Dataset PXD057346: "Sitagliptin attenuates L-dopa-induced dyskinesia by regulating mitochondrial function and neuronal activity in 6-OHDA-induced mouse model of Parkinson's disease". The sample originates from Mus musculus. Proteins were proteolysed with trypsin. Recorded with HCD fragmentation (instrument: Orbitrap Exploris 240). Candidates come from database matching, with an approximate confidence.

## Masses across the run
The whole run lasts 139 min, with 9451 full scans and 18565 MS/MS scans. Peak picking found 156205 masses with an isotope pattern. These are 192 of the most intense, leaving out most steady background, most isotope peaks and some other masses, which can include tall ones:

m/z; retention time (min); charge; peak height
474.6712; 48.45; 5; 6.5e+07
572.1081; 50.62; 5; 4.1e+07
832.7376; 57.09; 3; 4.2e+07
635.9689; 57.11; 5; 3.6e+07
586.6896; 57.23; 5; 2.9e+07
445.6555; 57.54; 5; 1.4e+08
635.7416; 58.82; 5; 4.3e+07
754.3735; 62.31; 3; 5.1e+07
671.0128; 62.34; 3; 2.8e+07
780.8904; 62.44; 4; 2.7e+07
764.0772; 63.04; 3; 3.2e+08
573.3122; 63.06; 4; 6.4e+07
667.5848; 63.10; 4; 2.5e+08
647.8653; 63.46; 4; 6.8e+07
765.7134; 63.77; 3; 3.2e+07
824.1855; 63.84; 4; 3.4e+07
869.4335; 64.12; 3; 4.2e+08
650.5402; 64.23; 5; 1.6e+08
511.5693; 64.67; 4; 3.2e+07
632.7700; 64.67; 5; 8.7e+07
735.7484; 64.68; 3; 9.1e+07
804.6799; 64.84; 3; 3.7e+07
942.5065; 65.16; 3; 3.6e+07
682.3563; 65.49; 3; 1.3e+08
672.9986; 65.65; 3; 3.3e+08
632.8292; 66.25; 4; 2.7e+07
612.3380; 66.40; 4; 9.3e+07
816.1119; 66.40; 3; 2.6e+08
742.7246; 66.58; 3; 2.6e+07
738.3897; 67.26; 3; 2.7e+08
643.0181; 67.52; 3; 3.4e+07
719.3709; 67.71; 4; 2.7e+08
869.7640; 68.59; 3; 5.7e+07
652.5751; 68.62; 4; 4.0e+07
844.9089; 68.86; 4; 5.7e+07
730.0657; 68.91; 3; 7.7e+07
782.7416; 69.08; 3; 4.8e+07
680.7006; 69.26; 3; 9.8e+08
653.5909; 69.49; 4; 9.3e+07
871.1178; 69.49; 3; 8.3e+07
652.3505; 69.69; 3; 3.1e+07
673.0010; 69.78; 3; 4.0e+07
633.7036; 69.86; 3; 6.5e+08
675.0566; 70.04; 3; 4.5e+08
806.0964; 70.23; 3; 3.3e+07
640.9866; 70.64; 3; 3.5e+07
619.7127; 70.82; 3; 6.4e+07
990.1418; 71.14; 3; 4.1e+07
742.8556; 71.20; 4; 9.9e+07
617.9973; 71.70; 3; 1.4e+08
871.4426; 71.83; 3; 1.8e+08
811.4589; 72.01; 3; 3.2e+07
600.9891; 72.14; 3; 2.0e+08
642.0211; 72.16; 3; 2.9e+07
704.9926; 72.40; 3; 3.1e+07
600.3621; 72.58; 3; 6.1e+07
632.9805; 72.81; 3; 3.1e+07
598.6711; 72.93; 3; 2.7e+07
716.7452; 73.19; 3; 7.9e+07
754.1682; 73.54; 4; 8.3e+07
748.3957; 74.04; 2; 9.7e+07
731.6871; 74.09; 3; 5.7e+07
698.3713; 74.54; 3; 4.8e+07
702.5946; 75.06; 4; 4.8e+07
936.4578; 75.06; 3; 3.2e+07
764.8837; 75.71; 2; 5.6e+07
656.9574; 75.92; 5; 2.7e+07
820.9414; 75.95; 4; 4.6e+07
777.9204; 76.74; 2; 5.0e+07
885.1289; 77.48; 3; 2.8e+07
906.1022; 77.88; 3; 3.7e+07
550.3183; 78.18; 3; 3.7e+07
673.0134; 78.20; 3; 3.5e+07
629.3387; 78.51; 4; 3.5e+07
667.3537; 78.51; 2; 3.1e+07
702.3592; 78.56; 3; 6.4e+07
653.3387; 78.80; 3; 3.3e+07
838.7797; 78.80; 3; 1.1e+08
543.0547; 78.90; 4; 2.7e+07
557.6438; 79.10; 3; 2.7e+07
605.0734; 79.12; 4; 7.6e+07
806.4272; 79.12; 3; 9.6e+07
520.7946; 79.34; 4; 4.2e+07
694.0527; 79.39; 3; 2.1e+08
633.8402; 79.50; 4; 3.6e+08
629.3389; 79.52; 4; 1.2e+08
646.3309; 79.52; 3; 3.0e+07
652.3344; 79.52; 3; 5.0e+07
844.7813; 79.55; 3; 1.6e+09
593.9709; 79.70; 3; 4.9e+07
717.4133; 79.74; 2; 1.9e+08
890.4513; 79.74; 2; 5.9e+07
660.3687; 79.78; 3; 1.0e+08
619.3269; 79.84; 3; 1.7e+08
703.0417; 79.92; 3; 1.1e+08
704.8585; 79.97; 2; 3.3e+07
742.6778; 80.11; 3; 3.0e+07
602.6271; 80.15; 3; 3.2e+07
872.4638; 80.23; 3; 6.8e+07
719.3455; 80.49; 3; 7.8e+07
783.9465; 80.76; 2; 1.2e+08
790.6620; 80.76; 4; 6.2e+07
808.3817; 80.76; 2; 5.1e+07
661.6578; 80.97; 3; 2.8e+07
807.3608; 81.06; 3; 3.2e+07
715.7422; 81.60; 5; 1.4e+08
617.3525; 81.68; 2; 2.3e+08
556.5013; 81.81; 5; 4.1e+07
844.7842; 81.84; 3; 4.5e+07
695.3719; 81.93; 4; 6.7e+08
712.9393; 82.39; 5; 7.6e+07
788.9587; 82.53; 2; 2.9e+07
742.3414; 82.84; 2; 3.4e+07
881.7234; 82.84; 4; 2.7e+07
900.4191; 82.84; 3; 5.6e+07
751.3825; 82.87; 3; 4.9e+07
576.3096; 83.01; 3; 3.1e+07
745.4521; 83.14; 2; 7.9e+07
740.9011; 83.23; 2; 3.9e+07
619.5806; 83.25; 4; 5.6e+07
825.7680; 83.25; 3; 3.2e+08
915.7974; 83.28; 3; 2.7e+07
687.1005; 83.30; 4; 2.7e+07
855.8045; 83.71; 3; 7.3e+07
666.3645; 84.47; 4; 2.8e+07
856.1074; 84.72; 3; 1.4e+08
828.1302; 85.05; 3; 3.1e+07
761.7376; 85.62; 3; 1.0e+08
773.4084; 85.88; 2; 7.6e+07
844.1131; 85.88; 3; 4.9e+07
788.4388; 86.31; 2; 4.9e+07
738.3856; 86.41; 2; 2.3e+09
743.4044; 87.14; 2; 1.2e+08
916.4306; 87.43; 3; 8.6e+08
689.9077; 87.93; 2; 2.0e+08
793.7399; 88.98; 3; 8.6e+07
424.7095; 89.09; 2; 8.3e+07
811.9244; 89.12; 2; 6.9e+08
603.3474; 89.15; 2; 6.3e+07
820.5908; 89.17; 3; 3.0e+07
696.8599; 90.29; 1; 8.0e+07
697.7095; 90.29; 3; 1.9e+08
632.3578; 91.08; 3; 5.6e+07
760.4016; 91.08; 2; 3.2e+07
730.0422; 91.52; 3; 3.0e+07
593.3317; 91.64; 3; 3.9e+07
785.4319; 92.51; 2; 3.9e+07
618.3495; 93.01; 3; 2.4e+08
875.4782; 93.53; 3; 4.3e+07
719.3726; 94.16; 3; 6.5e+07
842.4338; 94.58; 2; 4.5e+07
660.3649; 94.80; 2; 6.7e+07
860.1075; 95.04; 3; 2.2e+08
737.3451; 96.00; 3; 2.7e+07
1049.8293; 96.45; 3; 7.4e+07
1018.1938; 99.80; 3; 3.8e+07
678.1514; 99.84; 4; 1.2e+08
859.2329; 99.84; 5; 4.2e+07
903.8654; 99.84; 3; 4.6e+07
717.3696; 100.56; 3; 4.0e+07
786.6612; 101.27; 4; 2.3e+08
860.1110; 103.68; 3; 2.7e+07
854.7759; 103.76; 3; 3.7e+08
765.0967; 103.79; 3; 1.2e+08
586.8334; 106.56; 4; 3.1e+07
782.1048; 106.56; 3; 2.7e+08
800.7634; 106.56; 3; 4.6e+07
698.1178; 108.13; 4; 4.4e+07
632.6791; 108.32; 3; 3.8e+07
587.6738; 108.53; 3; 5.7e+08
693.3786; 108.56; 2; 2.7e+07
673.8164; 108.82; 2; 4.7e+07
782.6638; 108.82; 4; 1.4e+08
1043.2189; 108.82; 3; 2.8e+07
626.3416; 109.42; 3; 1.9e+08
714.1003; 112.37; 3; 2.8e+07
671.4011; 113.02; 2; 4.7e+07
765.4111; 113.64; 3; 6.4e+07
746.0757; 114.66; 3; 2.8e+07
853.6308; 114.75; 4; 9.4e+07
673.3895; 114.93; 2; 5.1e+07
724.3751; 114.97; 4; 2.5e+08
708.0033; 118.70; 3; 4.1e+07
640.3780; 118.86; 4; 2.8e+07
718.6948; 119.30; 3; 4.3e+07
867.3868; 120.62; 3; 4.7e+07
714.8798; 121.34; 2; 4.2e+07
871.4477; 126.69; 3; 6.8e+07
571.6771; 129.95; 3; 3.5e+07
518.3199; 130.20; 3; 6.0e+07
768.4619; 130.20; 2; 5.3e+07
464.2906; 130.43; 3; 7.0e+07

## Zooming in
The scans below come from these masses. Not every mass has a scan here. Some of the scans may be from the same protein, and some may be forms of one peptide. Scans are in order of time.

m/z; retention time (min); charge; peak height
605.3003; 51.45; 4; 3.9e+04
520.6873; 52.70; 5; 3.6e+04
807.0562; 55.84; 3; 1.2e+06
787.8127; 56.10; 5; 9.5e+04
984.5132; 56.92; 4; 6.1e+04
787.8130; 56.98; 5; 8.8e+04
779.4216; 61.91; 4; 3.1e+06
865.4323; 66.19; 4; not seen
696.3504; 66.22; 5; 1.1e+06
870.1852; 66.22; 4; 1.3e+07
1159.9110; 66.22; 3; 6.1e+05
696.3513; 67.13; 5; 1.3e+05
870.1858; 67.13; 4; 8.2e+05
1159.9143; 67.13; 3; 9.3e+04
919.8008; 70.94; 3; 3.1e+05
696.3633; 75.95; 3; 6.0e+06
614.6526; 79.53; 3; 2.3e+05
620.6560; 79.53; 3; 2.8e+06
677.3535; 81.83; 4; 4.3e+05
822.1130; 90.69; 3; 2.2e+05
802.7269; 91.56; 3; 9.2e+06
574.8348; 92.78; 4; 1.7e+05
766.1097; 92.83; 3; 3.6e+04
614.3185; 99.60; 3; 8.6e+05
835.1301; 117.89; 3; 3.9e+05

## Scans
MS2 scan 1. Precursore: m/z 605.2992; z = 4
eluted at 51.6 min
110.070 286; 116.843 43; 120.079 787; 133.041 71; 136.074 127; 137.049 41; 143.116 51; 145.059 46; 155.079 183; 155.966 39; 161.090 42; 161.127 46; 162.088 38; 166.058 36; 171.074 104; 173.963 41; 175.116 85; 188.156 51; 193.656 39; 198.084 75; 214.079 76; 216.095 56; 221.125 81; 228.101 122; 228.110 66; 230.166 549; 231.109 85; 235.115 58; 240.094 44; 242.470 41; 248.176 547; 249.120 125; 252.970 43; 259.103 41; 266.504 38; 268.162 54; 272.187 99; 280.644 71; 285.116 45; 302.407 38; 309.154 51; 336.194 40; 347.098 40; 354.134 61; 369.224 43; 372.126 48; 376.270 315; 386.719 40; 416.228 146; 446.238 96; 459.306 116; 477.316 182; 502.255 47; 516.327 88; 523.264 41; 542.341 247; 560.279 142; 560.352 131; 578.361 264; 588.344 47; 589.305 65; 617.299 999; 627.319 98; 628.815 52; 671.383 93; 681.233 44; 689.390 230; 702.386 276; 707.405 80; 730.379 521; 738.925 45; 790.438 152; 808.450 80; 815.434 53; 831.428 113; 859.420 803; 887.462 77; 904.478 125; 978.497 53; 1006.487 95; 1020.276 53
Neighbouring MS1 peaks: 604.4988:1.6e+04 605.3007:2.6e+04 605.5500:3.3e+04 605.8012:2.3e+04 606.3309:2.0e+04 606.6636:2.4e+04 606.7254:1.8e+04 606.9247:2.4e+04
Rank 1: (+229.16)-SENGLEFTSSGSANTETTK(+229.16)
Estimated probability: 99%
Also possible: none
Interpreted peaks: [(617.299, "b4"), (859.420, "b6"), (120.079, "imm(F)"), (230.166, "whole tag"), (730.379, "b5"), (376.270, "y1"), (702.386, "a5"), (578.361, "y3"), (689.390, "y4-H2O"), (477.316, "y2"), (790.438, "y5-H2O"), (560.279, "b3"), (560.352, "y3-H2O"), (904.478, "y6-H2O"), (249.120, "int. FT"), (459.306, "y2-H2O"), (831.428, "a6"), (446.238, "b2"), (1006.487, "b7"), (231.109, "int. FT-H2O"), (221.125, "int. FT-CO"), (808.450, "y5"), (707.405, "y4"), (198.084, "int. NT-H2O"), (589.305, "a4"), (216.095, "int. NT"), (978.497, "a7"), (145.059, "int. SG")]

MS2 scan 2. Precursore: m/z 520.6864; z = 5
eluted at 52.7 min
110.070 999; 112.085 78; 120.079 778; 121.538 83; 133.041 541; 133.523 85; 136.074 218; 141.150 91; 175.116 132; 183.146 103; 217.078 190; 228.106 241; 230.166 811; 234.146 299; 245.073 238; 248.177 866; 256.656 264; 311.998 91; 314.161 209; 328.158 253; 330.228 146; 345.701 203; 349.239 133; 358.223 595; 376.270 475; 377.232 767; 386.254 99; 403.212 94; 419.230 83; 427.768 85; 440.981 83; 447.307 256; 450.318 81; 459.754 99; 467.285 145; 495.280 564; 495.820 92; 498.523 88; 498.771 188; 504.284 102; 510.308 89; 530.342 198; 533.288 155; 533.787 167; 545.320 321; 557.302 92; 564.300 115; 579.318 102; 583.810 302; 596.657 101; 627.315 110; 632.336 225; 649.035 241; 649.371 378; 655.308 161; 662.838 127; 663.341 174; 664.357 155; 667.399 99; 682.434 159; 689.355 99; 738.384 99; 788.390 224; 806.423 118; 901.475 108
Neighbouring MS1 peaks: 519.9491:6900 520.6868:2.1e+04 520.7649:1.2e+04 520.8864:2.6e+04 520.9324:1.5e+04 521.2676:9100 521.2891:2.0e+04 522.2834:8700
Rank 1: (+229.16)-QHC(+57.02)PLK(+229.16)NPTFLDYVRPR
Estimated probability: 99%
Also possible: none
Interpreted peaks: [(110.070, "imm(H)"), (230.166, "whole tag"), (120.079, "imm(F)"), (358.223, "b1"), (495.280, "b2"), (133.041, "imm(C(cam))"), (649.371, "y14^3 M+1"), (583.810, "y9^2"), (328.158, "b3^2"), (649.035, "y14^3"), (632.336, "y10^2"), (788.390, "y6-NH3"), (136.074, "imm(Y)"), (345.701, "y5^2"), (533.787, "y8^2 M+1"), (655.308, "b3"), (682.434, "int. PLK(+229.16)N"), (533.288, "y8^2"), (330.228, "a1"), (467.285, "a2"), (175.116, "y1"), (627.315, "a3"), (901.475, "y7-NH3"), (689.355, "y11^2"), (459.754, "y7^2"), (403.212, "y6^2"), (510.308, "y4-NH3"), (419.230, "int. YVR"), (112.085, "imm(R-NH3)")]

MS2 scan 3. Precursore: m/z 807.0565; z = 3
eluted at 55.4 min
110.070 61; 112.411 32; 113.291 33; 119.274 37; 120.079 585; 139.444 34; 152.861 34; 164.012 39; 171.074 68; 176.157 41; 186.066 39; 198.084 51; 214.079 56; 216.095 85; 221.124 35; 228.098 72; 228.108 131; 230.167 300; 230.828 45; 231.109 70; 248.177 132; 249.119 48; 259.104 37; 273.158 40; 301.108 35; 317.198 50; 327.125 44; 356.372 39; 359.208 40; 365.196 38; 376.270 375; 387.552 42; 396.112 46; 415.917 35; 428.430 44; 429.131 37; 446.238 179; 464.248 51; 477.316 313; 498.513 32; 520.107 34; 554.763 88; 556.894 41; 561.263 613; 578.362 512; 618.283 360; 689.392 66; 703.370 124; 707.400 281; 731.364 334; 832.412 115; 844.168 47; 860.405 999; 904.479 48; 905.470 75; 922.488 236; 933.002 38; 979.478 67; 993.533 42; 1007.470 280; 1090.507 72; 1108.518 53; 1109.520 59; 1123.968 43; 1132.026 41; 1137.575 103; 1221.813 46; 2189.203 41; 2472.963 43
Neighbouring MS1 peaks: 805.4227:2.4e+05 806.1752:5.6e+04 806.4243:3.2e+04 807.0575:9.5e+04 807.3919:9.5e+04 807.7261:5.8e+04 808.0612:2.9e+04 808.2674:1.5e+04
Compared with scan 1, the neutral mass is about 0.98 Da heavier. Shared peaks include scan 1's b2, y1, y2, y3 and y4. Moved by the same mass: scan 1's b3 to 561.263, b4 to 618.283, b5 to 731.364, b6 to 860.405, b7 to 1007.470.
Rank 1: (+229.16)-SEN(+0.98)GLEFTSSGSANTETTK(+229.16)
Estimated probability: 99%
Also possible: none
Interpreted peaks: [(860.405, "b6"), (561.263, "b3"), (120.079, "imm(F)"), (578.362, "y3"), (376.270, "y1"), (618.283, "b4"), (731.364, "b5"), (477.316, "y2"), (230.167, "whole tag"), (707.400, "y4"), (1007.470, "b7"), (922.488, "y6"), (446.238, "b2"), (703.370, "a5"), (832.412, "a6"), (1137.575, "y9"), (216.095, "int. NT"), (905.470, "y6-NH3"), (1090.507, "b8-H2O"), (231.109, "int. FT-H2O"), (979.478, "a7"), (689.392, "y4-H2O"), (1109.520, "b8 M+1"), (1108.518, "b8"), (198.084, "int. NT-H2O"), (317.198, "b1"), (249.119, "int. FT"), (904.479, "y6-H2O"), (993.533, "y7"), (221.124, "int. FT-CO")]

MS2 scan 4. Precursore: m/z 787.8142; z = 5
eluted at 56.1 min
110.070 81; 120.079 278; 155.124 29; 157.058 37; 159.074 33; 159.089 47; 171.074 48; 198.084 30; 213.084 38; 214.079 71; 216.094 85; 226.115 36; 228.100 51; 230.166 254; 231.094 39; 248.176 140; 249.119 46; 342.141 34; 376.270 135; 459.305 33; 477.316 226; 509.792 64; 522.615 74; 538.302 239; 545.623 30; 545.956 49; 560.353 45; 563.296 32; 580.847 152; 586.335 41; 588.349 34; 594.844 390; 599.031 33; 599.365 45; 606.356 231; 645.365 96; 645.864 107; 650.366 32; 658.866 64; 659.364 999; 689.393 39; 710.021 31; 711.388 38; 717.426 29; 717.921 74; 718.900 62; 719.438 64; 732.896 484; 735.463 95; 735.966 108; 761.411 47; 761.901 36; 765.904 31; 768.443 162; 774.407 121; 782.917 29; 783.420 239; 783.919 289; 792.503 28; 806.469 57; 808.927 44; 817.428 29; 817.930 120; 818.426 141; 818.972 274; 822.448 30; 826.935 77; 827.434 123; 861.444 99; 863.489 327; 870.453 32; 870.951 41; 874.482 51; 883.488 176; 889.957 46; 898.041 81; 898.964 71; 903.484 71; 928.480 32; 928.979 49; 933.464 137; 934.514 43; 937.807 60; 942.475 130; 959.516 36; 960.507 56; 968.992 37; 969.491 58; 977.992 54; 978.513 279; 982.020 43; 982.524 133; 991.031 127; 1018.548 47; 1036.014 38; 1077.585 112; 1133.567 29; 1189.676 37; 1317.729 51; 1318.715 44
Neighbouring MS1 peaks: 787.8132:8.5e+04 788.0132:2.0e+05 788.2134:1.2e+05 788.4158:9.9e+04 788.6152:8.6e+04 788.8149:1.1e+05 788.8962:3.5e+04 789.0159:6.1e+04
Rank 1: (+229.16)-TK(+229.16)SENGLEFTSSGSANTETTK(+229.16)VN(+0.98)GSLETK(+229.16)
Estimated probability: 99%
Also possible: none
Interpreted peaks: [(659.364, "b8^2"), (732.896, "b9^2"), (594.844, "b7^2"), (863.489, "y6"), (783.919, "b10^2 M+1"), (978.513, "y7"), (120.079, "imm(F)"), (818.972, "y11^2"), (230.166, "whole tag"), (538.302, "b6^2"), (783.420, "b10^2"), (606.356, "y3"), (477.316, "y2"), (883.488, "y12^2"), (768.443, "y10^2"), (818.426, "b11-NH3^2"), (933.464, "b14-H2O^2"), (376.270, "y1"), (982.524, "y14-NH3^2"), (942.475, "b14^2"), (991.031, "y14^2"), (827.434, "b11^2 M+1"), (774.407, "b10-H2O^2"), (817.930, "b11-H2O^2"), (1077.585, "y8"), (861.444, "b12-H2O^2"), (216.094, "int. NT"), (826.935, "b11^2"), (717.921, "y9^2"), (898.964, "b13^2"), (719.438, "y4"), (509.792, "b5^2"), (969.491, "b15-H2O^2 M+1"), (806.469, "y5"), (960.507, "y7-H2O"), (977.992, "b15^2"), (874.482, "y12-H2O^2"), (1317.729, "b8"), (889.957, "b13-H2O^2"), (249.119, "int. FT"), (560.353, "int. TTK(+229.16)"), (982.020, "y14-H2O^2"), (870.951, "b12^2 M+1"), (586.335, "b7-NH3^2"), (689.393, "int. ETTK(+229.16)"), (231.094, "int. TE"), (213.084, "int. TE-H2O"), (968.992, "b15-H2O^2"), (588.349, "y3-H2O"), (459.305, "y2-H2O"), (159.074, "int. SA"), (870.453, "b12^2"), (198.084, "int. NT-H2O"), (1133.567, "y18-NH3^2")]

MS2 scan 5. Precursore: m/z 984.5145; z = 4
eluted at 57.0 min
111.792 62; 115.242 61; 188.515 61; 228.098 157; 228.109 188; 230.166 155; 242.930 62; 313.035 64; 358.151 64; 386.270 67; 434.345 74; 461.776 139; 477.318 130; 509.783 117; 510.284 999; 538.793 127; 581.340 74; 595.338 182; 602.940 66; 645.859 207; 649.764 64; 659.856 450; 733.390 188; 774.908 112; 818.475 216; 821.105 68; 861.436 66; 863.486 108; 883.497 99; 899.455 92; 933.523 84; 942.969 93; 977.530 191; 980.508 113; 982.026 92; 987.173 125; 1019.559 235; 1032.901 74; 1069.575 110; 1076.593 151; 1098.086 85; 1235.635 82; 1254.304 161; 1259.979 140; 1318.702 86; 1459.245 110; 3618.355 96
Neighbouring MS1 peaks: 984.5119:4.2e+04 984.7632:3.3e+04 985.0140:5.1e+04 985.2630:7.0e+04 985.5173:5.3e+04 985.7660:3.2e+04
Rank 1: (+229.16)-TK(+229.16)SEN(+0.98)GLEFTSSGSANTETTK(+229.16)VNGSLETK(+229.16)
Estimated probability: 90%
Also possible: none
Interpreted peaks: [(510.284, "b5^2"), (659.856, "b8^2"), (1019.559, "b5"), (818.475, "y11^2"), (977.530, "y7"), (733.390, "b9^2"), (595.338, "b7^2"), (230.166, "whole tag"), (1076.593, "b6"), (477.318, "y2"), (538.793, "b6^2"), (774.908, "b10-H2O^2"), (1069.575, "y16^2"), (863.486, "y6"), (942.969, "b14^2"), (899.455, "b13^2"), (982.026, "y14-NH3^2"), (1318.702, "b8"), (1098.086, "y17^2"), (933.523, "y13^2"), (1235.635, "y20^2")]

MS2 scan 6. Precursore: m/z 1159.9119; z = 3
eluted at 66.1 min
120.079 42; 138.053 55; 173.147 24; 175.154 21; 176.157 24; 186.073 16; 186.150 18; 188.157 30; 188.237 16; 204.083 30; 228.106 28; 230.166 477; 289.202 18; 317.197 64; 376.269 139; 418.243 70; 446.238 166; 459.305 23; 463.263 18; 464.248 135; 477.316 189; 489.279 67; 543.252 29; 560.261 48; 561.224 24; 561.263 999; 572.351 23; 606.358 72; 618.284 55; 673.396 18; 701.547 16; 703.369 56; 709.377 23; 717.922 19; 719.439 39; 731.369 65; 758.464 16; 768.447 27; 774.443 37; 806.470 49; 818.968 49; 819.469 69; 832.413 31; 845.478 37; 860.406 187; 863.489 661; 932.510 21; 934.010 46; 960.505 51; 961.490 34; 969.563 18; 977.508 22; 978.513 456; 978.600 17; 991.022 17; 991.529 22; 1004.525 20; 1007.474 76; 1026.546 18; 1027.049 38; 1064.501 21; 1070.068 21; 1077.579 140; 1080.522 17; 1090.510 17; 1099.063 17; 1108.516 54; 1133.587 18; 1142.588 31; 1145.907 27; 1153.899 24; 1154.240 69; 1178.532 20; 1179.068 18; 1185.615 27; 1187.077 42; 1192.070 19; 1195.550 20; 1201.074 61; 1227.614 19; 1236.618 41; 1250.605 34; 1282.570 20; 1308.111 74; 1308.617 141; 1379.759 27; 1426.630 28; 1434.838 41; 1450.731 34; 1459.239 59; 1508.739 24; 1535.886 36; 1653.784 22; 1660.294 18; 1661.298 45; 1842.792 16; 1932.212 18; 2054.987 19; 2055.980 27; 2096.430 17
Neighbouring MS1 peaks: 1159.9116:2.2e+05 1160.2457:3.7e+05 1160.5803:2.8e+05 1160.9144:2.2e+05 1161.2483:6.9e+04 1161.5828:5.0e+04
Relative to scan 4, this peptide measures about 457.32 Da lighter. Shared peaks include scan 4's y5, y6, y7, y8, y9^2, y10^2, y11^2 and y14^2. Shifted by that mass: scan 4's b8 to 860.406 (b6 here).
Rank 1: (+229.16)-SEN(+0.98)GLEFTSSGSANTETTK(+229.16)VN(+0.98)GSLETK(+229.16)
Estimated probability: 99%
Also possible: none
Interpreted peaks: [(561.263, "b3"), (863.489, "y6"), (230.166, "whole tag"), (978.513, "y7"), (477.316, "y2"), (860.406, "b6"), (446.238, "b2"), (1308.617, "b21^2 M+1"), (1077.579, "y8"), (376.269, "y1"), (1007.474, "b7"), (1308.111, "b21^2"), (606.358, "y3"), (418.243, "a2"), (819.469, "y11^2 M+1"), (1154.240, "prec-NH3^3"), (731.369, "b5"), (317.197, "b1"), (1201.074, "b19^2"), (1459.239, "y24^2"), (703.369, "a5"), (618.284, "b4"), (1108.516, "b8"), (960.505, "y7-H2O"), (806.470, "y5"), (818.968, "y11^2"), (934.010, "y13^2"), (120.079, "imm(F)"), (1434.838, "y9"), (719.439, "y4"), (1027.049, "y15^2 M+1"), (845.478, "y6-H2O"), (1535.886, "y10"), (961.490, "y7-NH3"), (1450.731, "y24-NH3^2"), (1250.605, "b20^2"), (832.413, "a6"), (543.252, "b3-H2O"), (1426.630, "b12"), (1185.615, "y19^2"), (768.447, "y10^2"), (1153.899, "prec-H2O^3"), (459.305, "y2-H2O"), (572.351, "int. K(+229.16)VN(+0.98)"), (991.529, "y14^2 M+1"), (1070.068, "y16^2"), (1178.532, "b9-NH3"), (1282.570, "b10"), (1195.550, "b9"), (1227.614, "y20-NH3^2"), (717.922, "y9^2"), (1192.070, "b19-H2O^2"), (289.202, "a1"), (1133.587, "y18-NH3^2"), (1026.546, "y15^2"), (673.396, "int. TK(+229.16)VN(+0.98)"), (1080.522, "a8"), (1090.510, "b8-H2O"), (991.022, "y14^2")]

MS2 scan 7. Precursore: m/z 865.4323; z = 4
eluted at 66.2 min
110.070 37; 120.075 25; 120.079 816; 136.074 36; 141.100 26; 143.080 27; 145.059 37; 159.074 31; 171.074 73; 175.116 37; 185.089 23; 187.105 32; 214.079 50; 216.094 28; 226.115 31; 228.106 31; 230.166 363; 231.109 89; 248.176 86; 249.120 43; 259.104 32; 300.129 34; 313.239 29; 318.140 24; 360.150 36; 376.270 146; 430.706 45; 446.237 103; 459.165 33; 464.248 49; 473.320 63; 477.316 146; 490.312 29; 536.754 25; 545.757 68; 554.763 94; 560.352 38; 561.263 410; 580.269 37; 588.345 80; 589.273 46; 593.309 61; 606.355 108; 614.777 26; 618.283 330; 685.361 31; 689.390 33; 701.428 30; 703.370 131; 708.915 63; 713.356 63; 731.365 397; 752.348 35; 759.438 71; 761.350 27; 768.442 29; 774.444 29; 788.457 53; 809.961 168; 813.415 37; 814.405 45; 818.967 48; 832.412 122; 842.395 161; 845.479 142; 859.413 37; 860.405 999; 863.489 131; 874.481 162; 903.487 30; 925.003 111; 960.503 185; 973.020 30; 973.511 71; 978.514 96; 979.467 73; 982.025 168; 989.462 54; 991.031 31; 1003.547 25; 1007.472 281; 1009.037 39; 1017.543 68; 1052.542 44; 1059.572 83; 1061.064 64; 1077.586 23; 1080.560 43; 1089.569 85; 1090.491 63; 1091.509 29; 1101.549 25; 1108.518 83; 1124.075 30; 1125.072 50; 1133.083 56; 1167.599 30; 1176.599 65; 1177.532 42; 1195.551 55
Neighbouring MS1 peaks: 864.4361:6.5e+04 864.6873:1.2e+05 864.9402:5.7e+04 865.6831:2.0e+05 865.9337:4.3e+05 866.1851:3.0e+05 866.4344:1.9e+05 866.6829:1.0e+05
Relative to scan 6, the neutral mass is about 19.01 Da lighter. Recurring here: that scan's b2, y1, y2, y3 and y6.
Rank 1: (+229.16)-SENGLEFTSSGSANTETTK(+229.16)VN(-17.03)GSLETK(+229.16)
Estimated probability: 75%
Also possible: something unlisted (prob. 25%)
Interpreted peaks: [(120.079, "imm(F)"), (230.166, "whole tag"), (960.503, "y7"), (982.025, "y14^2"), (809.961, "y11^2"), (874.481, "y12^2"), (842.395, "b6-NH3"), (477.316, "y2"), (376.270, "y1"), (845.479, "y6-H2O"), (863.489, "y6"), (925.003, "y13^2"), (606.355, "y3"), (446.237, "b2"), (1089.569, "y17^2"), (1059.572, "y8"), (588.345, "y3-H2O"), (973.511, "y14-NH3^2"), (759.438, "y10^2"), (1017.543, "y15^2"), (1176.599, "y19^2"), (1061.064, "y16^2"), (713.356, "b5-NH3"), (708.915, "y9^2"), (1133.083, "y18^2"), (989.462, "b7-NH3"), (788.457, "y5-H2O"), (1052.542, "y16-NH3^2"), (1080.560, "y17-H2O^2"), (1177.532, "b9-NH3"), (1009.037, "y15-NH3^2"), (560.352, "int. TTK(+229.16)"), (689.390, "int. ETTK(+229.16)"), (1167.599, "y19-H2O^2"), (1124.075, "y18-H2O^2"), (973.020, "y14-H2O^2"), (701.428, "y4-H2O"), (216.094, "int. GSA")]

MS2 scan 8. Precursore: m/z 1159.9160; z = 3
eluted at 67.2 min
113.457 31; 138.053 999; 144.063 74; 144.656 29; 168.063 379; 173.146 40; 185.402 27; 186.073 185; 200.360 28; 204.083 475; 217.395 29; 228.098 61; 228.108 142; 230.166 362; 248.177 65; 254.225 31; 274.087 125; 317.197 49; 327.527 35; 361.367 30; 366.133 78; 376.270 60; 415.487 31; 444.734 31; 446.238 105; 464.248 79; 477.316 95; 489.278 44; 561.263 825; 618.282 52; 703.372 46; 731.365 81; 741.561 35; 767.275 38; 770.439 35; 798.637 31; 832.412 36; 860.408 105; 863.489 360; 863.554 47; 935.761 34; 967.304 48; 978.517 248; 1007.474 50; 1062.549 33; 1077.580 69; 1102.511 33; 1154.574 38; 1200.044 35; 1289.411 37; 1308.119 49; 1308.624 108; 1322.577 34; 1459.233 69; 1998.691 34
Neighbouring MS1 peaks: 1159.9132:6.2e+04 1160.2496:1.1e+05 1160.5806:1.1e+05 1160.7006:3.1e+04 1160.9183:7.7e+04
Same precursor as scan 6. Recurring here: that scan's b7, b21^2, y1, y2, y6, y7, y8 and y24^2.
Rank 1: (+229.16)-SEN(+0.98)GLEFTSSGSANTETTK(+229.16)VN(+0.98)GSLETK(+229.16)
Estimated probability: 90%
Also possible: none
Interpreted peaks: [(561.263, "b3"), (230.166, "whole tag"), (863.489, "y6"), (978.517, "y7"), (1308.624, "b21^2 M+1"), (446.238, "b2"), (860.408, "b6"), (477.316, "y2"), (731.365, "b5"), (1459.233, "y24^2"), (1077.580, "y8"), (376.270, "y1"), (618.282, "b4"), (1007.474, "b7"), (317.197, "b1"), (1308.119, "b21^2"), (703.372, "a5"), (832.412, "a6"), (1322.577, "b11-NH3")]

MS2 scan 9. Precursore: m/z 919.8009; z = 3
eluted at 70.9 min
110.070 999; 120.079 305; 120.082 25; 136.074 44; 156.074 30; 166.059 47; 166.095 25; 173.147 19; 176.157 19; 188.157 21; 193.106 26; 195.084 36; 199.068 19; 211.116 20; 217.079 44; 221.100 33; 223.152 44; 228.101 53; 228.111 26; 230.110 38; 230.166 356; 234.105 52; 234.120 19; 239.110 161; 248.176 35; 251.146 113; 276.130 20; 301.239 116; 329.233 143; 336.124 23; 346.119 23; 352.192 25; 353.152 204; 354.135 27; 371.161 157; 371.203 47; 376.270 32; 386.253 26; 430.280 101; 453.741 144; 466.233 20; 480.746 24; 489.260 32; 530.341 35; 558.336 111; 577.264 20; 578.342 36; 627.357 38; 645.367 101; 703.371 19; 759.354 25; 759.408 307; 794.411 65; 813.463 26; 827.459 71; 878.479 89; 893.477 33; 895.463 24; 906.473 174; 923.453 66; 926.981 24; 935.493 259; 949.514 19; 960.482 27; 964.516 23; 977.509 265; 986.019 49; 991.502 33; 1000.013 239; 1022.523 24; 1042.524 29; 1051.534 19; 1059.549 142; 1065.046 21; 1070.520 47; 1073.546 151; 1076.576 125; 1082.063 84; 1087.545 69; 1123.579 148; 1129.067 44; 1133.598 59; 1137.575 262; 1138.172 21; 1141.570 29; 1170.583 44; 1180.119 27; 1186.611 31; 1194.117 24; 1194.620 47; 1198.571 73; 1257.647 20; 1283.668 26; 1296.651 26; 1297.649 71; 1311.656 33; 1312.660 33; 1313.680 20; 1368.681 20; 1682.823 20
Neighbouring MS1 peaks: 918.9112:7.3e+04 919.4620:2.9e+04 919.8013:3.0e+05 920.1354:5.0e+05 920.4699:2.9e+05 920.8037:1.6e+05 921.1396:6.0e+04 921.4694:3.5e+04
Rank 1: (+229.16)-VTQSNFAVGYK(+229.16)TDEFQLHTN
Estimated probability: 99%
Also possible: none
Interpreted peaks: [(110.070, "imm(H)"), (230.166, "whole tag"), (759.408, "b5"), (120.079, "imm(F)"), (977.509, "b7"), (1137.575, "b16^2"), (935.493, "b13^2"), (1000.013, "b14^2"), (353.152, "y3-H2O"), (906.473, "b6"), (239.110, "int. HT"), (371.161, "y3"), (1073.546, "b15^2"), (329.233, "b1"), (1059.549, "b8-NH3"), (1076.576, "b8"), (301.239, "a1"), (251.146, "int. LH"), (558.336, "b3"), (430.280, "b2"), (645.367, "b4"), (878.479, "a6"), (827.459, "b11^2"), (1133.598, "b9"), (234.105, "y2"), (1194.620, "b17^2 M+1"), (223.152, "int. LH-CO"), (1129.067, "b16-NH3^2"), (217.079, "y2-NH3"), (136.074, "imm(Y)"), (627.357, "b4-H2O"), (230.110, "int. TQ"), (578.342, "int. GYK(+229.16)"), (530.341, "a3"), (221.100, "int. HT-H2O"), (991.502, "b14-NH3^2"), (354.135, "y3-NH3"), (960.482, "b7-NH3"), (1296.651, "b10"), (352.192, "int. LHT"), (1194.117, "b17^2"), (926.981, "b13-NH3^2"), (346.119, "int. TDE"), (466.233, "y4-H2O"), (276.130, "int. FQ"), (211.116, "int. HT-CO"), (949.514, "a7"), (703.371, "int. K(+229.16)TDE")]

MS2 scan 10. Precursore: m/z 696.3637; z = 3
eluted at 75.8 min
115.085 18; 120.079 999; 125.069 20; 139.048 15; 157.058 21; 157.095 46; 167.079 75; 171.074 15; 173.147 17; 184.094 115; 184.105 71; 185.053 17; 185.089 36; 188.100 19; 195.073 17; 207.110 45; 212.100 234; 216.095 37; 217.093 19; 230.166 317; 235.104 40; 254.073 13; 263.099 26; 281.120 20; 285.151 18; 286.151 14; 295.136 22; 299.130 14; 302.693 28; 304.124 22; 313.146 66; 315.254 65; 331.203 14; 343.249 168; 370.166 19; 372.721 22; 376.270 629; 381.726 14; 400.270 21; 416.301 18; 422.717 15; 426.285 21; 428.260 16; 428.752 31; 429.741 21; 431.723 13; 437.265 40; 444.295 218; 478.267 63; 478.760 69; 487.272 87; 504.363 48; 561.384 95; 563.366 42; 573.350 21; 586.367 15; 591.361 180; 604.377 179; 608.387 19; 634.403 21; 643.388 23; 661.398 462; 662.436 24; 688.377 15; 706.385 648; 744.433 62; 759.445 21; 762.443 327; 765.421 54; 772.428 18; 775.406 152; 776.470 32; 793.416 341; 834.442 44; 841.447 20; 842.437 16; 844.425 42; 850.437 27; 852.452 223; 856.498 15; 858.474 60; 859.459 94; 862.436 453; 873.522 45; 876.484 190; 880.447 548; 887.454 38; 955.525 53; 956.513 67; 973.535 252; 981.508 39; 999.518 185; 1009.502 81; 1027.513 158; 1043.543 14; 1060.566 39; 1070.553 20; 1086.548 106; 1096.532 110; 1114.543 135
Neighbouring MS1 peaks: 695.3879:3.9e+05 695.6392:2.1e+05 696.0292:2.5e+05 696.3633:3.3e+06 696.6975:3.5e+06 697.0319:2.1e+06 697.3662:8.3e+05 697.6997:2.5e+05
Rank 1: (+229.16)-LTFDSSFSPNTGK(+100.02)K(+229.16)
Estimated probability: 90%
Also possible: none
Interpreted peaks: [(120.079, "imm(F)"), (706.385, "b4"), (376.270, "y1"), (880.447, "b6"), (661.398, "y3"), (862.436, "b6-H2O"), (793.416, "b5"), (762.443, "y4"), (230.166, "whole tag"), (973.535, "y6"), (212.100, "int. PN"), (852.452, "a6"), (444.295, "b2"), (876.484, "y5"), (999.518, "a7"), (591.361, "b3"), (604.377, "y2"), (343.249, "b1"), (1027.513, "b7"), (775.406, "b5-H2O"), (1114.543, "b8"), (1096.532, "b8-H2O"), (1086.548, "a8"), (859.459, "y5-NH3"), (487.272, "y6^2"), (1009.502, "b7-H2O"), (167.079, "int. SP-H2O"), (184.105, "int. PN-CO"), (478.760, "y6-NH3^2"), (956.513, "y6-NH3"), (313.146, "int. PNT"), (315.254, "a1"), (478.267, "y6-H2O^2"), (744.433, "y4-H2O"), (858.474, "y5-H2O"), (765.421, "a5"), (955.525, "y6-H2O"), (157.095, "int. SP-CO"), (207.110, "int. SF-CO"), (563.366, "a3"), (235.104, "int. SF"), (1060.566, "y7"), (216.095, "int. NT"), (185.089, "int. SP"), (302.693, "y2^2"), (263.099, "int. FD"), (643.388, "y3-H2O"), (295.136, "int. PNT-H2O"), (372.721, "y4-H2O^2"), (573.350, "b3-H2O"), (426.285, "b2-H2O"), (429.741, "y5-H2O^2"), (281.120, "int. SPN-H2O"), (370.166, "int. PNTG"), (188.100, "int. NT-CO"), (217.093, "int. SF-H2O"), (416.301, "a2"), (586.367, "y2-H2O"), (688.377, "b4-H2O"), (381.726, "y4^2"), (1043.543, "y7-NH3"), (299.130, "int. SPN"), (331.203, "y3^2")]

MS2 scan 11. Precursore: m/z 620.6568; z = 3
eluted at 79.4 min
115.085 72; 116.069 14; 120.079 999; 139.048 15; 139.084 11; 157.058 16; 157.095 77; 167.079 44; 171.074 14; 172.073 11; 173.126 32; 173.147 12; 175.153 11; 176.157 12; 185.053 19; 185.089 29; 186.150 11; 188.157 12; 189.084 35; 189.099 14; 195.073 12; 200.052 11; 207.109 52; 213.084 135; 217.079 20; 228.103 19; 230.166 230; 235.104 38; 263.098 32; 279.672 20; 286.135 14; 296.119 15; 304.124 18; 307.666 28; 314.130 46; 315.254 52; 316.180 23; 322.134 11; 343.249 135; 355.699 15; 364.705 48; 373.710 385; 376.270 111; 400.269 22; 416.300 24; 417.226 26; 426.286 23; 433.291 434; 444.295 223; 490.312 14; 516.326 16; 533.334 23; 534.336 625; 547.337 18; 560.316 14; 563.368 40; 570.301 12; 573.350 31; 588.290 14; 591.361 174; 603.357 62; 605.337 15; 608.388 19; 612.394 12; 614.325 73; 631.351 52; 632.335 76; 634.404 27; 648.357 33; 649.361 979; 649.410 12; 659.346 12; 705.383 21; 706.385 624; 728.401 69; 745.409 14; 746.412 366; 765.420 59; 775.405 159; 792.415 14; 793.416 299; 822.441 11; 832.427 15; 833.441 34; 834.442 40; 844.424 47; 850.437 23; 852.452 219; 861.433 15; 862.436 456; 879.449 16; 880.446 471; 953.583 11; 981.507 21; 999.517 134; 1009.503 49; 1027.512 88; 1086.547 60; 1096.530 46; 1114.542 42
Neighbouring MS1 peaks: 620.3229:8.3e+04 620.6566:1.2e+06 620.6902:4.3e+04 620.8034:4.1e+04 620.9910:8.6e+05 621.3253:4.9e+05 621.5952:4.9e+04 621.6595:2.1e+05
Relative to scan 10, this peptide measures about 227.12 Da lighter. Recurring here: that scan's b2, b3, b4, b5, b6, b7, b8 and y1. Moved by the same mass, divided by the ion's charge: that scan's y5 to 649.361 (y4 here), y6 to 746.412 (y5 here), y6^2 to 373.710 (y5^2 here), y7 to 833.441 (y6 here).
Rank 1: (+229.16)-LTFDSSFSPN(+0.98)TGK(+229.16)
Estimated probability: 99%
Also possible: none
Interpreted peaks: [(120.079, "imm(F)"), (649.361, "y4"), (534.336, "y3"), (706.385, "b4"), (880.446, "b6"), (862.436, "b6-H2O"), (433.291, "y2"), (373.710, "y5^2"), (746.412, "y5"), (793.416, "b5"), (230.166, "whole tag"), (444.295, "b2"), (852.452, "a6"), (591.361, "b3"), (775.405, "b5-H2O"), (343.249, "b1"), (213.084, "int. PN(+0.98)"), (999.517, "a7"), (376.270, "y1"), (1027.512, "b7"), (157.095, "int. SP-CO"), (632.335, "y4-NH3"), (728.401, "y5-H2O"), (1086.547, "a8"), (765.420, "a5"), (207.109, "int. SF-CO"), (315.254, "a1"), (631.351, "y4-H2O"), (1009.503, "b7-H2O"), (364.705, "y5-H2O^2"), (1096.530, "b8-H2O"), (314.130, "int. PN(+0.98)T"), (167.079, "int. SP-H2O"), (1114.542, "b8"), (563.368, "a3"), (235.104, "int. SF"), (189.084, "int. N(+0.98)T-CO"), (833.441, "y6"), (263.098, "int. FD"), (573.350, "b3-H2O"), (185.089, "int. SP"), (417.226, "y6^2"), (416.300, "a2"), (426.286, "b2-H2O"), (316.180, "y4-H2O^2"), (217.079, "int. N(+0.98)T"), (304.124, "int. SSF-H2O"), (516.326, "y3-H2O"), (296.119, "int. PN(+0.98)T-H2O"), (322.134, "int. SSF")]

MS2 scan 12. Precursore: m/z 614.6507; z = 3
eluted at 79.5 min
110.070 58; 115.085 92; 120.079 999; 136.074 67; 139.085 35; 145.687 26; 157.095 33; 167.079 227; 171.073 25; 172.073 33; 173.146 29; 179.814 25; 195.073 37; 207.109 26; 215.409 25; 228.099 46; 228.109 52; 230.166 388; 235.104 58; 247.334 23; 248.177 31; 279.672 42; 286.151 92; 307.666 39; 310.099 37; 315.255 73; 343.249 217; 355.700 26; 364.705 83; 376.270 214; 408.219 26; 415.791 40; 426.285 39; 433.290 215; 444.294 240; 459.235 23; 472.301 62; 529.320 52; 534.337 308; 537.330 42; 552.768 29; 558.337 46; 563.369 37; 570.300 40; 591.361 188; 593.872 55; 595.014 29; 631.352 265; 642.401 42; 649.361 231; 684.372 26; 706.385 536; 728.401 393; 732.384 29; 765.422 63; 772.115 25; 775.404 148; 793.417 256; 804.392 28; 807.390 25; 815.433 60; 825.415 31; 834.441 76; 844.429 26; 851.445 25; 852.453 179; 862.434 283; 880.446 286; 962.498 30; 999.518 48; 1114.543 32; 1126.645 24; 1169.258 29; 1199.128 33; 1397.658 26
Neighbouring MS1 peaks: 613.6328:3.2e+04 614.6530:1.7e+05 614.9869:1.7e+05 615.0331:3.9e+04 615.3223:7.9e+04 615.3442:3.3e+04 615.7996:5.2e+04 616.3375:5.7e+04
Compared with scan 11, this peptide measures about 18.02 Da lighter. The peaks in common include scan 11's b3, b4, b5, b6, b8, y1, y2 and y3. Moved by the same mass, divided by the ion's charge: scan 11's y4 to 631.352, y5 to 728.401, y5^2 to 364.705, y6 to 815.433, y6^2 to 408.219.
Rank 1: (+229.16)-LTFDSSFSPN(-17.03)TGK(+229.16)
Estimated probability: 75%
Also possible: something unlisted (prob. 25%)
Interpreted peaks: [(120.079, "imm(F)"), (706.385, "b4"), (728.401, "y5"), (230.166, "whole tag"), (534.337, "y3"), (880.446, "b6"), (862.434, "b6-H2O"), (631.352, "y4"), (793.417, "b5"), (444.294, "b2"), (167.079, "int. PN(-17.03)-CO"), (343.249, "b1"), (433.290, "y2"), (376.270, "y1"), (591.361, "b3"), (852.453, "a6"), (775.404, "b5-H2O"), (364.705, "y5^2"), (315.255, "a1"), (765.422, "a5"), (815.433, "y6"), (235.104, "int. SF"), (426.285, "b2-H2O"), (307.666, "y4-NH3^2"), (195.073, "int. PN(-17.03)"), (563.369, "a3"), (1114.543, "b8"), (962.498, "y7"), (355.700, "y5-H2O^2"), (207.109, "int. SF-CO"), (408.219, "y6^2")]

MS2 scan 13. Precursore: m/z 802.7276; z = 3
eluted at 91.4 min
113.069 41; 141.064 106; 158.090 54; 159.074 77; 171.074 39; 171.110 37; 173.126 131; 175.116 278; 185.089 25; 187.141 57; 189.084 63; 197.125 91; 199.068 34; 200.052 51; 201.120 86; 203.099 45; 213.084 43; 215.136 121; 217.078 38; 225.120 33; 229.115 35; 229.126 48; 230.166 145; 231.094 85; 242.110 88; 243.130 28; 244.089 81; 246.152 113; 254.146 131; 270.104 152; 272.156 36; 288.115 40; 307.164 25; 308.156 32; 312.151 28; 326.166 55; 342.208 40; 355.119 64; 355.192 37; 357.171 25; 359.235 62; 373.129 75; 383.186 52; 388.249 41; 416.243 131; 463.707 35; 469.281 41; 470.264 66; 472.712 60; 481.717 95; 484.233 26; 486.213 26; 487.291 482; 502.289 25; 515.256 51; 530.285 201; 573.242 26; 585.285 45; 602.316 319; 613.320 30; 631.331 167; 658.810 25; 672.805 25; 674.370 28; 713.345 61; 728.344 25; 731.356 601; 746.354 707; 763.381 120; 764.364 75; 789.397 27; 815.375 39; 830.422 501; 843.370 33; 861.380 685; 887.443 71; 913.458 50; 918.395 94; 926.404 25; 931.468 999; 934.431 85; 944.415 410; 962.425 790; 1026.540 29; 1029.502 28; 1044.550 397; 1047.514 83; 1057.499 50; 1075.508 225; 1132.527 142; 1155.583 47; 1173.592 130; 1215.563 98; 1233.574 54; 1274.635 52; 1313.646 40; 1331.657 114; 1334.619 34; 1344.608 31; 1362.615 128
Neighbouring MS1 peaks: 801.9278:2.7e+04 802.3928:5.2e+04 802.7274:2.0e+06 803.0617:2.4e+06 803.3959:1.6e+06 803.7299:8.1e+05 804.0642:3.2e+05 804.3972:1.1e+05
Rank 1: (+229.16)-WNTDN(+0.98)TLGTEITVEDQLAR
Estimated probability: 99%
Also possible: none
Interpreted peaks: [(931.468, "y8"), (962.425, "b6"), (746.354, "b4"), (861.380, "b5"), (731.356, "y6"), (830.422, "y7"), (487.291, "y4"), (944.415, "b6-H2O"), (1044.550, "y9"), (602.316, "y5"), (175.116, "y1"), (1075.508, "b7"), (530.285, "b2"), (631.331, "b3"), (270.104, "int. GTE-H2O"), (230.166, "whole tag"), (1132.527, "b8"), (254.146, "int. TLG-H2O"), (173.126, "int. TV-CO"), (416.243, "b1"), (1173.592, "y10"), (1362.615, "b10"), (215.136, "int. TL"), (1331.657, "y12"), (246.152, "y2"), (141.064, "int. GT-H2O"), (1215.563, "b9-H2O"), (197.125, "int. TL-H2O"), (201.120, "int. TV"), (934.431, "a6"), (231.094, "int. TE"), (1047.514, "a7"), (244.089, "int. DQ"), (159.074, "int. GT"), (373.129, "int. EDQ"), (470.264, "y4-NH3"), (355.119, "int. EDQ-H2O"), (189.084, "int. TD-CO"), (359.235, "y3"), (713.345, "y6-H2O"), (187.141, "int. TL-CO"), (1233.574, "b9"), (158.090, "y1-NH3"), (1274.635, "y11"), (913.458, "y8-H2O"), (1057.499, "b7-H2O"), (229.126, "y2-NH3"), (1155.583, "y10-H2O"), (203.099, "int. TE-CO"), (585.285, "y5-NH3"), (213.084, "int. TE-H2O"), (388.249, "a1"), (469.281, "y4-H2O"), (342.208, "y3-NH3"), (1313.646, "y12-H2O"), (288.115, "int. GTE"), (217.078, "int. TD"), (171.110, "int. LG"), (272.156, "int. TLG"), (229.115, "int. VE"), (1334.619, "a10"), (199.068, "int. TD-H2O"), (843.370, "b5-H2O"), (225.120, "int. EI-H2O"), (1344.608, "b10-H2O"), (613.320, "b3-H2O"), (1026.540, "y9-H2O"), (243.130, "int. EI"), (486.213, "int. EDQL"), (357.171, "int. DQL"), (502.289, "a2"), (728.344, "b4-H2O")]

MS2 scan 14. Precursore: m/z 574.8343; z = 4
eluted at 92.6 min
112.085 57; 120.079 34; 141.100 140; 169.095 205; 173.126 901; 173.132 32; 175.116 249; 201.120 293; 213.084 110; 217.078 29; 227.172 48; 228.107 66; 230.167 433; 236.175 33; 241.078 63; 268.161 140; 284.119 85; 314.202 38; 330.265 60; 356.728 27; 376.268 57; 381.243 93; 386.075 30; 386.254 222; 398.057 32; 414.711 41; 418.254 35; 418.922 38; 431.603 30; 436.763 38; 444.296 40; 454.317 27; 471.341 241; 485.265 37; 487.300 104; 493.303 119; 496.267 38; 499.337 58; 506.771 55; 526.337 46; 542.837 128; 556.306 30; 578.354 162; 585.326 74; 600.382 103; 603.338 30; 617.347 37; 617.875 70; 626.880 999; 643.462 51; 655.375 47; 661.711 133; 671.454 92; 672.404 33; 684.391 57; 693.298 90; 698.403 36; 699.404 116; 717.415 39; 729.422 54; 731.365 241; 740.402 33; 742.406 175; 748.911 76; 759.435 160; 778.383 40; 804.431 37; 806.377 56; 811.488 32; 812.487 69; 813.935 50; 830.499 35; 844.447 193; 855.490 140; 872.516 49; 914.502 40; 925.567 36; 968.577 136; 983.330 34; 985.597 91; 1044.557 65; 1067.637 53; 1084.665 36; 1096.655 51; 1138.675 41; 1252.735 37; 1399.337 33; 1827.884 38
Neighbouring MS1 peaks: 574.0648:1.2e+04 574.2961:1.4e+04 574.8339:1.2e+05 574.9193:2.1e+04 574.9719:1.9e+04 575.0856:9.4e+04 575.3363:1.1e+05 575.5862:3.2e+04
Rank 1: SLLK(+229.16)EEDPAVLISEVLRR
Estimated probability: 99%
Also possible: none
Interpreted peaks: [(626.880, "y11^2"), (173.126, "a2"), (230.167, "whole tag"), (201.120, "b2"), (175.116, "y1"), (471.341, "int. LK(+229.16)"), (731.365, "int. K(+229.16)EED"), (169.095, "int. PA"), (742.406, "y6-NH3"), (578.354, "y10^2"), (759.435, "y6"), (141.100, "int. PA-CO"), (268.161, "int. PAV"), (855.490, "y7-NH3"), (968.577, "y8-NH3"), (661.711, "y15^3"), (542.837, "y9^2"), (493.303, "y8^2"), (699.404, "y16^3"), (213.084, "int. DP"), (487.300, "int. K(+229.16)E"), (600.382, "int. LK(+229.16)E"), (381.243, "int. PAVL"), (671.454, "b4"), (985.597, "y8"), (284.119, "int. DPA"), (748.911, "y13^2"), (617.875, "y11-H2O^2"), (1044.557, "b7"), (684.391, "y12^2"), (112.085, "imm(R-NH3)"), (729.422, "int. LK(+229.16)EE"), (1067.637, "y9-NH3"), (643.462, "a4"), (872.516, "y7"), (227.172, "int. LL"), (655.375, "y5-NH3"), (526.337, "y4-NH3"), (1138.675, "y10-NH3"), (444.296, "y3"), (314.202, "b3"), (436.763, "y7^2"), (804.431, "y14-H2O^2"), (1084.665, "y9"), (418.254, "y11^3"), (740.402, "y13-NH3^2"), (672.404, "y5"), (217.078, "int. SE")]

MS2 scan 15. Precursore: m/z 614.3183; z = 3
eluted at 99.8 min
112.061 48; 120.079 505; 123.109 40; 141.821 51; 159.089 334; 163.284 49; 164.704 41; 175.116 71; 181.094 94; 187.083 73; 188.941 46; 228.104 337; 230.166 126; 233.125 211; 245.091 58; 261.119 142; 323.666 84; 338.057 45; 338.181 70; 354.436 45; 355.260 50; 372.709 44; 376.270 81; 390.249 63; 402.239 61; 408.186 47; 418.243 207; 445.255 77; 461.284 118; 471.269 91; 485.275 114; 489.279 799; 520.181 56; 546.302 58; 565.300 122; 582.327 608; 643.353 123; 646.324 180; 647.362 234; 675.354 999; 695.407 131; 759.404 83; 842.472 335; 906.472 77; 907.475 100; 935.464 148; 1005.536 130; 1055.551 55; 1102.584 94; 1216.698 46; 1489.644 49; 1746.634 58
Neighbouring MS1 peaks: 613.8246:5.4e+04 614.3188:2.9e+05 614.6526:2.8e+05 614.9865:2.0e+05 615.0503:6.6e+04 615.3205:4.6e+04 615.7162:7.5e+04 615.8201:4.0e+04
Rank 1: (+229.16)-STAWPYFLPM(+15.99)LNR
Estimated probability: 99%
Also possible: none
Interpreted peaks: [(675.354, "b4"), (489.279, "b3"), (582.327, "y5-CH4SO"), (120.079, "imm(F)"), (842.472, "y7-CH4SO"), (159.089, "imm(W)"), (647.362, "a4"), (233.125, "int. PY-CO"), (418.243, "b2"), (646.324, "y5"), (935.464, "b6"), (261.119, "int. PY"), (695.407, "y6-CH4SO"), (1005.536, "y8-CH4SO"), (230.166, "whole tag"), (461.284, "a3"), (485.275, "y4-CH4SO"), (907.475, "a6"), (1102.584, "y9-CH4SO"), (471.269, "b3-H2O"), (323.666, "y5^2"), (759.404, "y6"), (906.472, "y7"), (175.116, "y1"), (390.249, "a2"), (402.239, "y3"), (245.091, "int. PM(+15.99)"), (408.186, "int. PYF")]

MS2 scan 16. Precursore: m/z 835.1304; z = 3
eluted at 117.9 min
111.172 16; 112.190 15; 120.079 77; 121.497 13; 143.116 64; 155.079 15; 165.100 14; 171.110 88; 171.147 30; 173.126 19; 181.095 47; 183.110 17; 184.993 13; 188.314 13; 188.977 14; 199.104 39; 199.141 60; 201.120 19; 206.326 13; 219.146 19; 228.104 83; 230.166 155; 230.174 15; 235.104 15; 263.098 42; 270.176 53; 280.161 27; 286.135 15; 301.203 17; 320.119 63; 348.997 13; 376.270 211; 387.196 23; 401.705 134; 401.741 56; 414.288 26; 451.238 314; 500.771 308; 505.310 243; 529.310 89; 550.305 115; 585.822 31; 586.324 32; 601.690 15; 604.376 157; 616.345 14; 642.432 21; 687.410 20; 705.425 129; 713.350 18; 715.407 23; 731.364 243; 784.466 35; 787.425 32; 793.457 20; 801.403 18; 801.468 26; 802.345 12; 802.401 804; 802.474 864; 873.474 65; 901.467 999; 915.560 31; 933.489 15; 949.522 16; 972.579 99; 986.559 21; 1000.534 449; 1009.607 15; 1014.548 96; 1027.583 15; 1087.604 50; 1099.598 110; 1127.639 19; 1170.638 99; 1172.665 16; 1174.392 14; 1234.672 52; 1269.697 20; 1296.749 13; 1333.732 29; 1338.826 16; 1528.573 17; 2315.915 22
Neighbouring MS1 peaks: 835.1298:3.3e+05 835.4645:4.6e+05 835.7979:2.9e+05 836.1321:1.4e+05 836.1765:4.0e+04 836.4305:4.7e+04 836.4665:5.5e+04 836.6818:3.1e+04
Rank 1: (+229.16)-ALDSDAVVVAVFN(+0.98)GLPTVEK(+229.16)
Estimated probability: 99%
Also possible: none
Interpreted peaks: [(901.467, "b7"), (802.474, "y5"), (802.401, "b6"), (1000.534, "b8"), (731.364, "b5"), (505.310, "y2"), (376.270, "y1"), (604.376, "y3"), (230.166, "whole tag"), (705.425, "y4"), (1099.598, "b9"), (1170.638, "b10"), (972.579, "y7"), (529.310, "b3"), (171.110, "int. AV"), (120.079, "imm(F)"), (873.474, "a7"), (143.116, "int. AV-CO"), (320.119, "int. FN(+0.98)G"), (199.141, "int. VV"), (401.741, "y5^2"), (270.176, "int. AVV"), (1234.672, "y9"), (1087.604, "y8"), (181.095, "int. PT-H2O"), (263.098, "int. FN(+0.98)"), (199.104, "int. PT"), (784.466, "y5-H2O"), (915.560, "y6"), (171.147, "int. VV-CO"), (1333.732, "y10"), (414.288, "b2"), (1269.697, "b11"), (687.410, "y4-H2O"), (201.120, "int. TV"), (173.126, "int. TV-CO"), (713.350, "b5-H2O"), (183.110, "int. TV-H2O"), (301.203, "b1"), (286.135, "int. DAV"), (235.104, "int. FN(+0.98)-CO"), (616.345, "b4")]

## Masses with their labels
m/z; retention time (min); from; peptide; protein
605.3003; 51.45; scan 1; (+229.16)-SENGLEFTSSGSANTETTK(+229.16); Vdac1
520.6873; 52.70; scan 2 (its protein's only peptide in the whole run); (+229.16)-QHC(+57.02)PLK(+229.16)NPTFLDYVRPR; Soat1 (rests on one peptide)
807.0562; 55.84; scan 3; (+229.16)-SEN(+0.98)GLEFTSSGSANTETTK(+229.16); Vdac1
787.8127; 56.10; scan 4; (+229.16)-TK(+229.16)SENGLEFTSSGSANTETTK(+229.16)VN(+0.98)GSLETK(+229.16); Vdac1
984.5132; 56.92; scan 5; (+229.16)-TK(+229.16)SEN(+0.98)GLEFTSSGSANTETTK(+229.16)VNGSLETK(+229.16); Vdac1
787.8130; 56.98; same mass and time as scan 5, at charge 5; (+229.16)-TK(+229.16)SEN(+0.98)GLEFTSSGSANTETTK(+229.16)VNGSLETK(+229.16); Vdac1
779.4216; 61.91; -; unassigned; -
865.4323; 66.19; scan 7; (+229.16)-SENGLEFTSSGSANTETTK(+229.16)VN(-17.03)GSLETK(+229.16) (uncertain); Vdac1, if the peptide is right
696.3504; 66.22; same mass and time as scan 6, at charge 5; (+229.16)-SEN(+0.98)GLEFTSSGSANTETTK(+229.16)VN(+0.98)GSLETK(+229.16); Vdac1
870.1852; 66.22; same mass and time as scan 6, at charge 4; (+229.16)-SEN(+0.98)GLEFTSSGSANTETTK(+229.16)VN(+0.98)GSLETK(+229.16); Vdac1
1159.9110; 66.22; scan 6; (+229.16)-SEN(+0.98)GLEFTSSGSANTETTK(+229.16)VN(+0.98)GSLETK(+229.16); Vdac1
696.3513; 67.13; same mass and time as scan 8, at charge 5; (+229.16)-SEN(+0.98)GLEFTSSGSANTETTK(+229.16)VN(+0.98)GSLETK(+229.16); Vdac1
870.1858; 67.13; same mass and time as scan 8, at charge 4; (+229.16)-SEN(+0.98)GLEFTSSGSANTETTK(+229.16)VN(+0.98)GSLETK(+229.16); Vdac1
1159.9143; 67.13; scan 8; (+229.16)-SEN(+0.98)GLEFTSSGSANTETTK(+229.16)VN(+0.98)GSLETK(+229.16); Vdac1
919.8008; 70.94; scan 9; (+229.16)-VTQSNFAVGYK(+229.16)TDEFQLHTN; Vdac1
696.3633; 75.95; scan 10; (+229.16)-LTFDSSFSPNTGK(+100.02)K(+229.16); Vdac1
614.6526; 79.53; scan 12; (+229.16)-LTFDSSFSPN(-17.03)TGK(+229.16) (uncertain); Vdac1, if the peptide is right
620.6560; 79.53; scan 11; (+229.16)-LTFDSSFSPN(+0.98)TGK(+229.16); Vdac1
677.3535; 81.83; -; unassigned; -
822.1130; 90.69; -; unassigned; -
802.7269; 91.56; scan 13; (+229.16)-WNTDN(+0.98)TLGTEITVEDQLAR; Vdac1
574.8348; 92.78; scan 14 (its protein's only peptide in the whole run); SLLK(+229.16)EEDPAVLISEVLRR; Mtfr1l (rests on one peptide)
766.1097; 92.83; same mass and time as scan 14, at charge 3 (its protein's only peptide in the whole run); SLLK(+229.16)EEDPAVLISEVLRR; Mtfr1l (rests on one peptide)
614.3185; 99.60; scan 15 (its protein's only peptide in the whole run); (+229.16)-STAWPYFLPM(+15.99)LNR; Atp6v1h (rests on one peptide)
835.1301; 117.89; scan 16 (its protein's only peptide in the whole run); (+229.16)-ALDSDAVVVAVFN(+0.98)GLPTVEK(+229.16); Trim37 (rests on one peptide)

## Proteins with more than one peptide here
- Scans 1, 3, 4, 5, 6, 8, 9, 10, 11 and 13: 7 peptides of Non-selective voltage-gated ion channel VDAC1 (Vdac1, Q60932). These scans cover residues 46-74, 88-106, 110-123 and 177-196 of its 296 residues. Scans 7 and 12 may belong here too.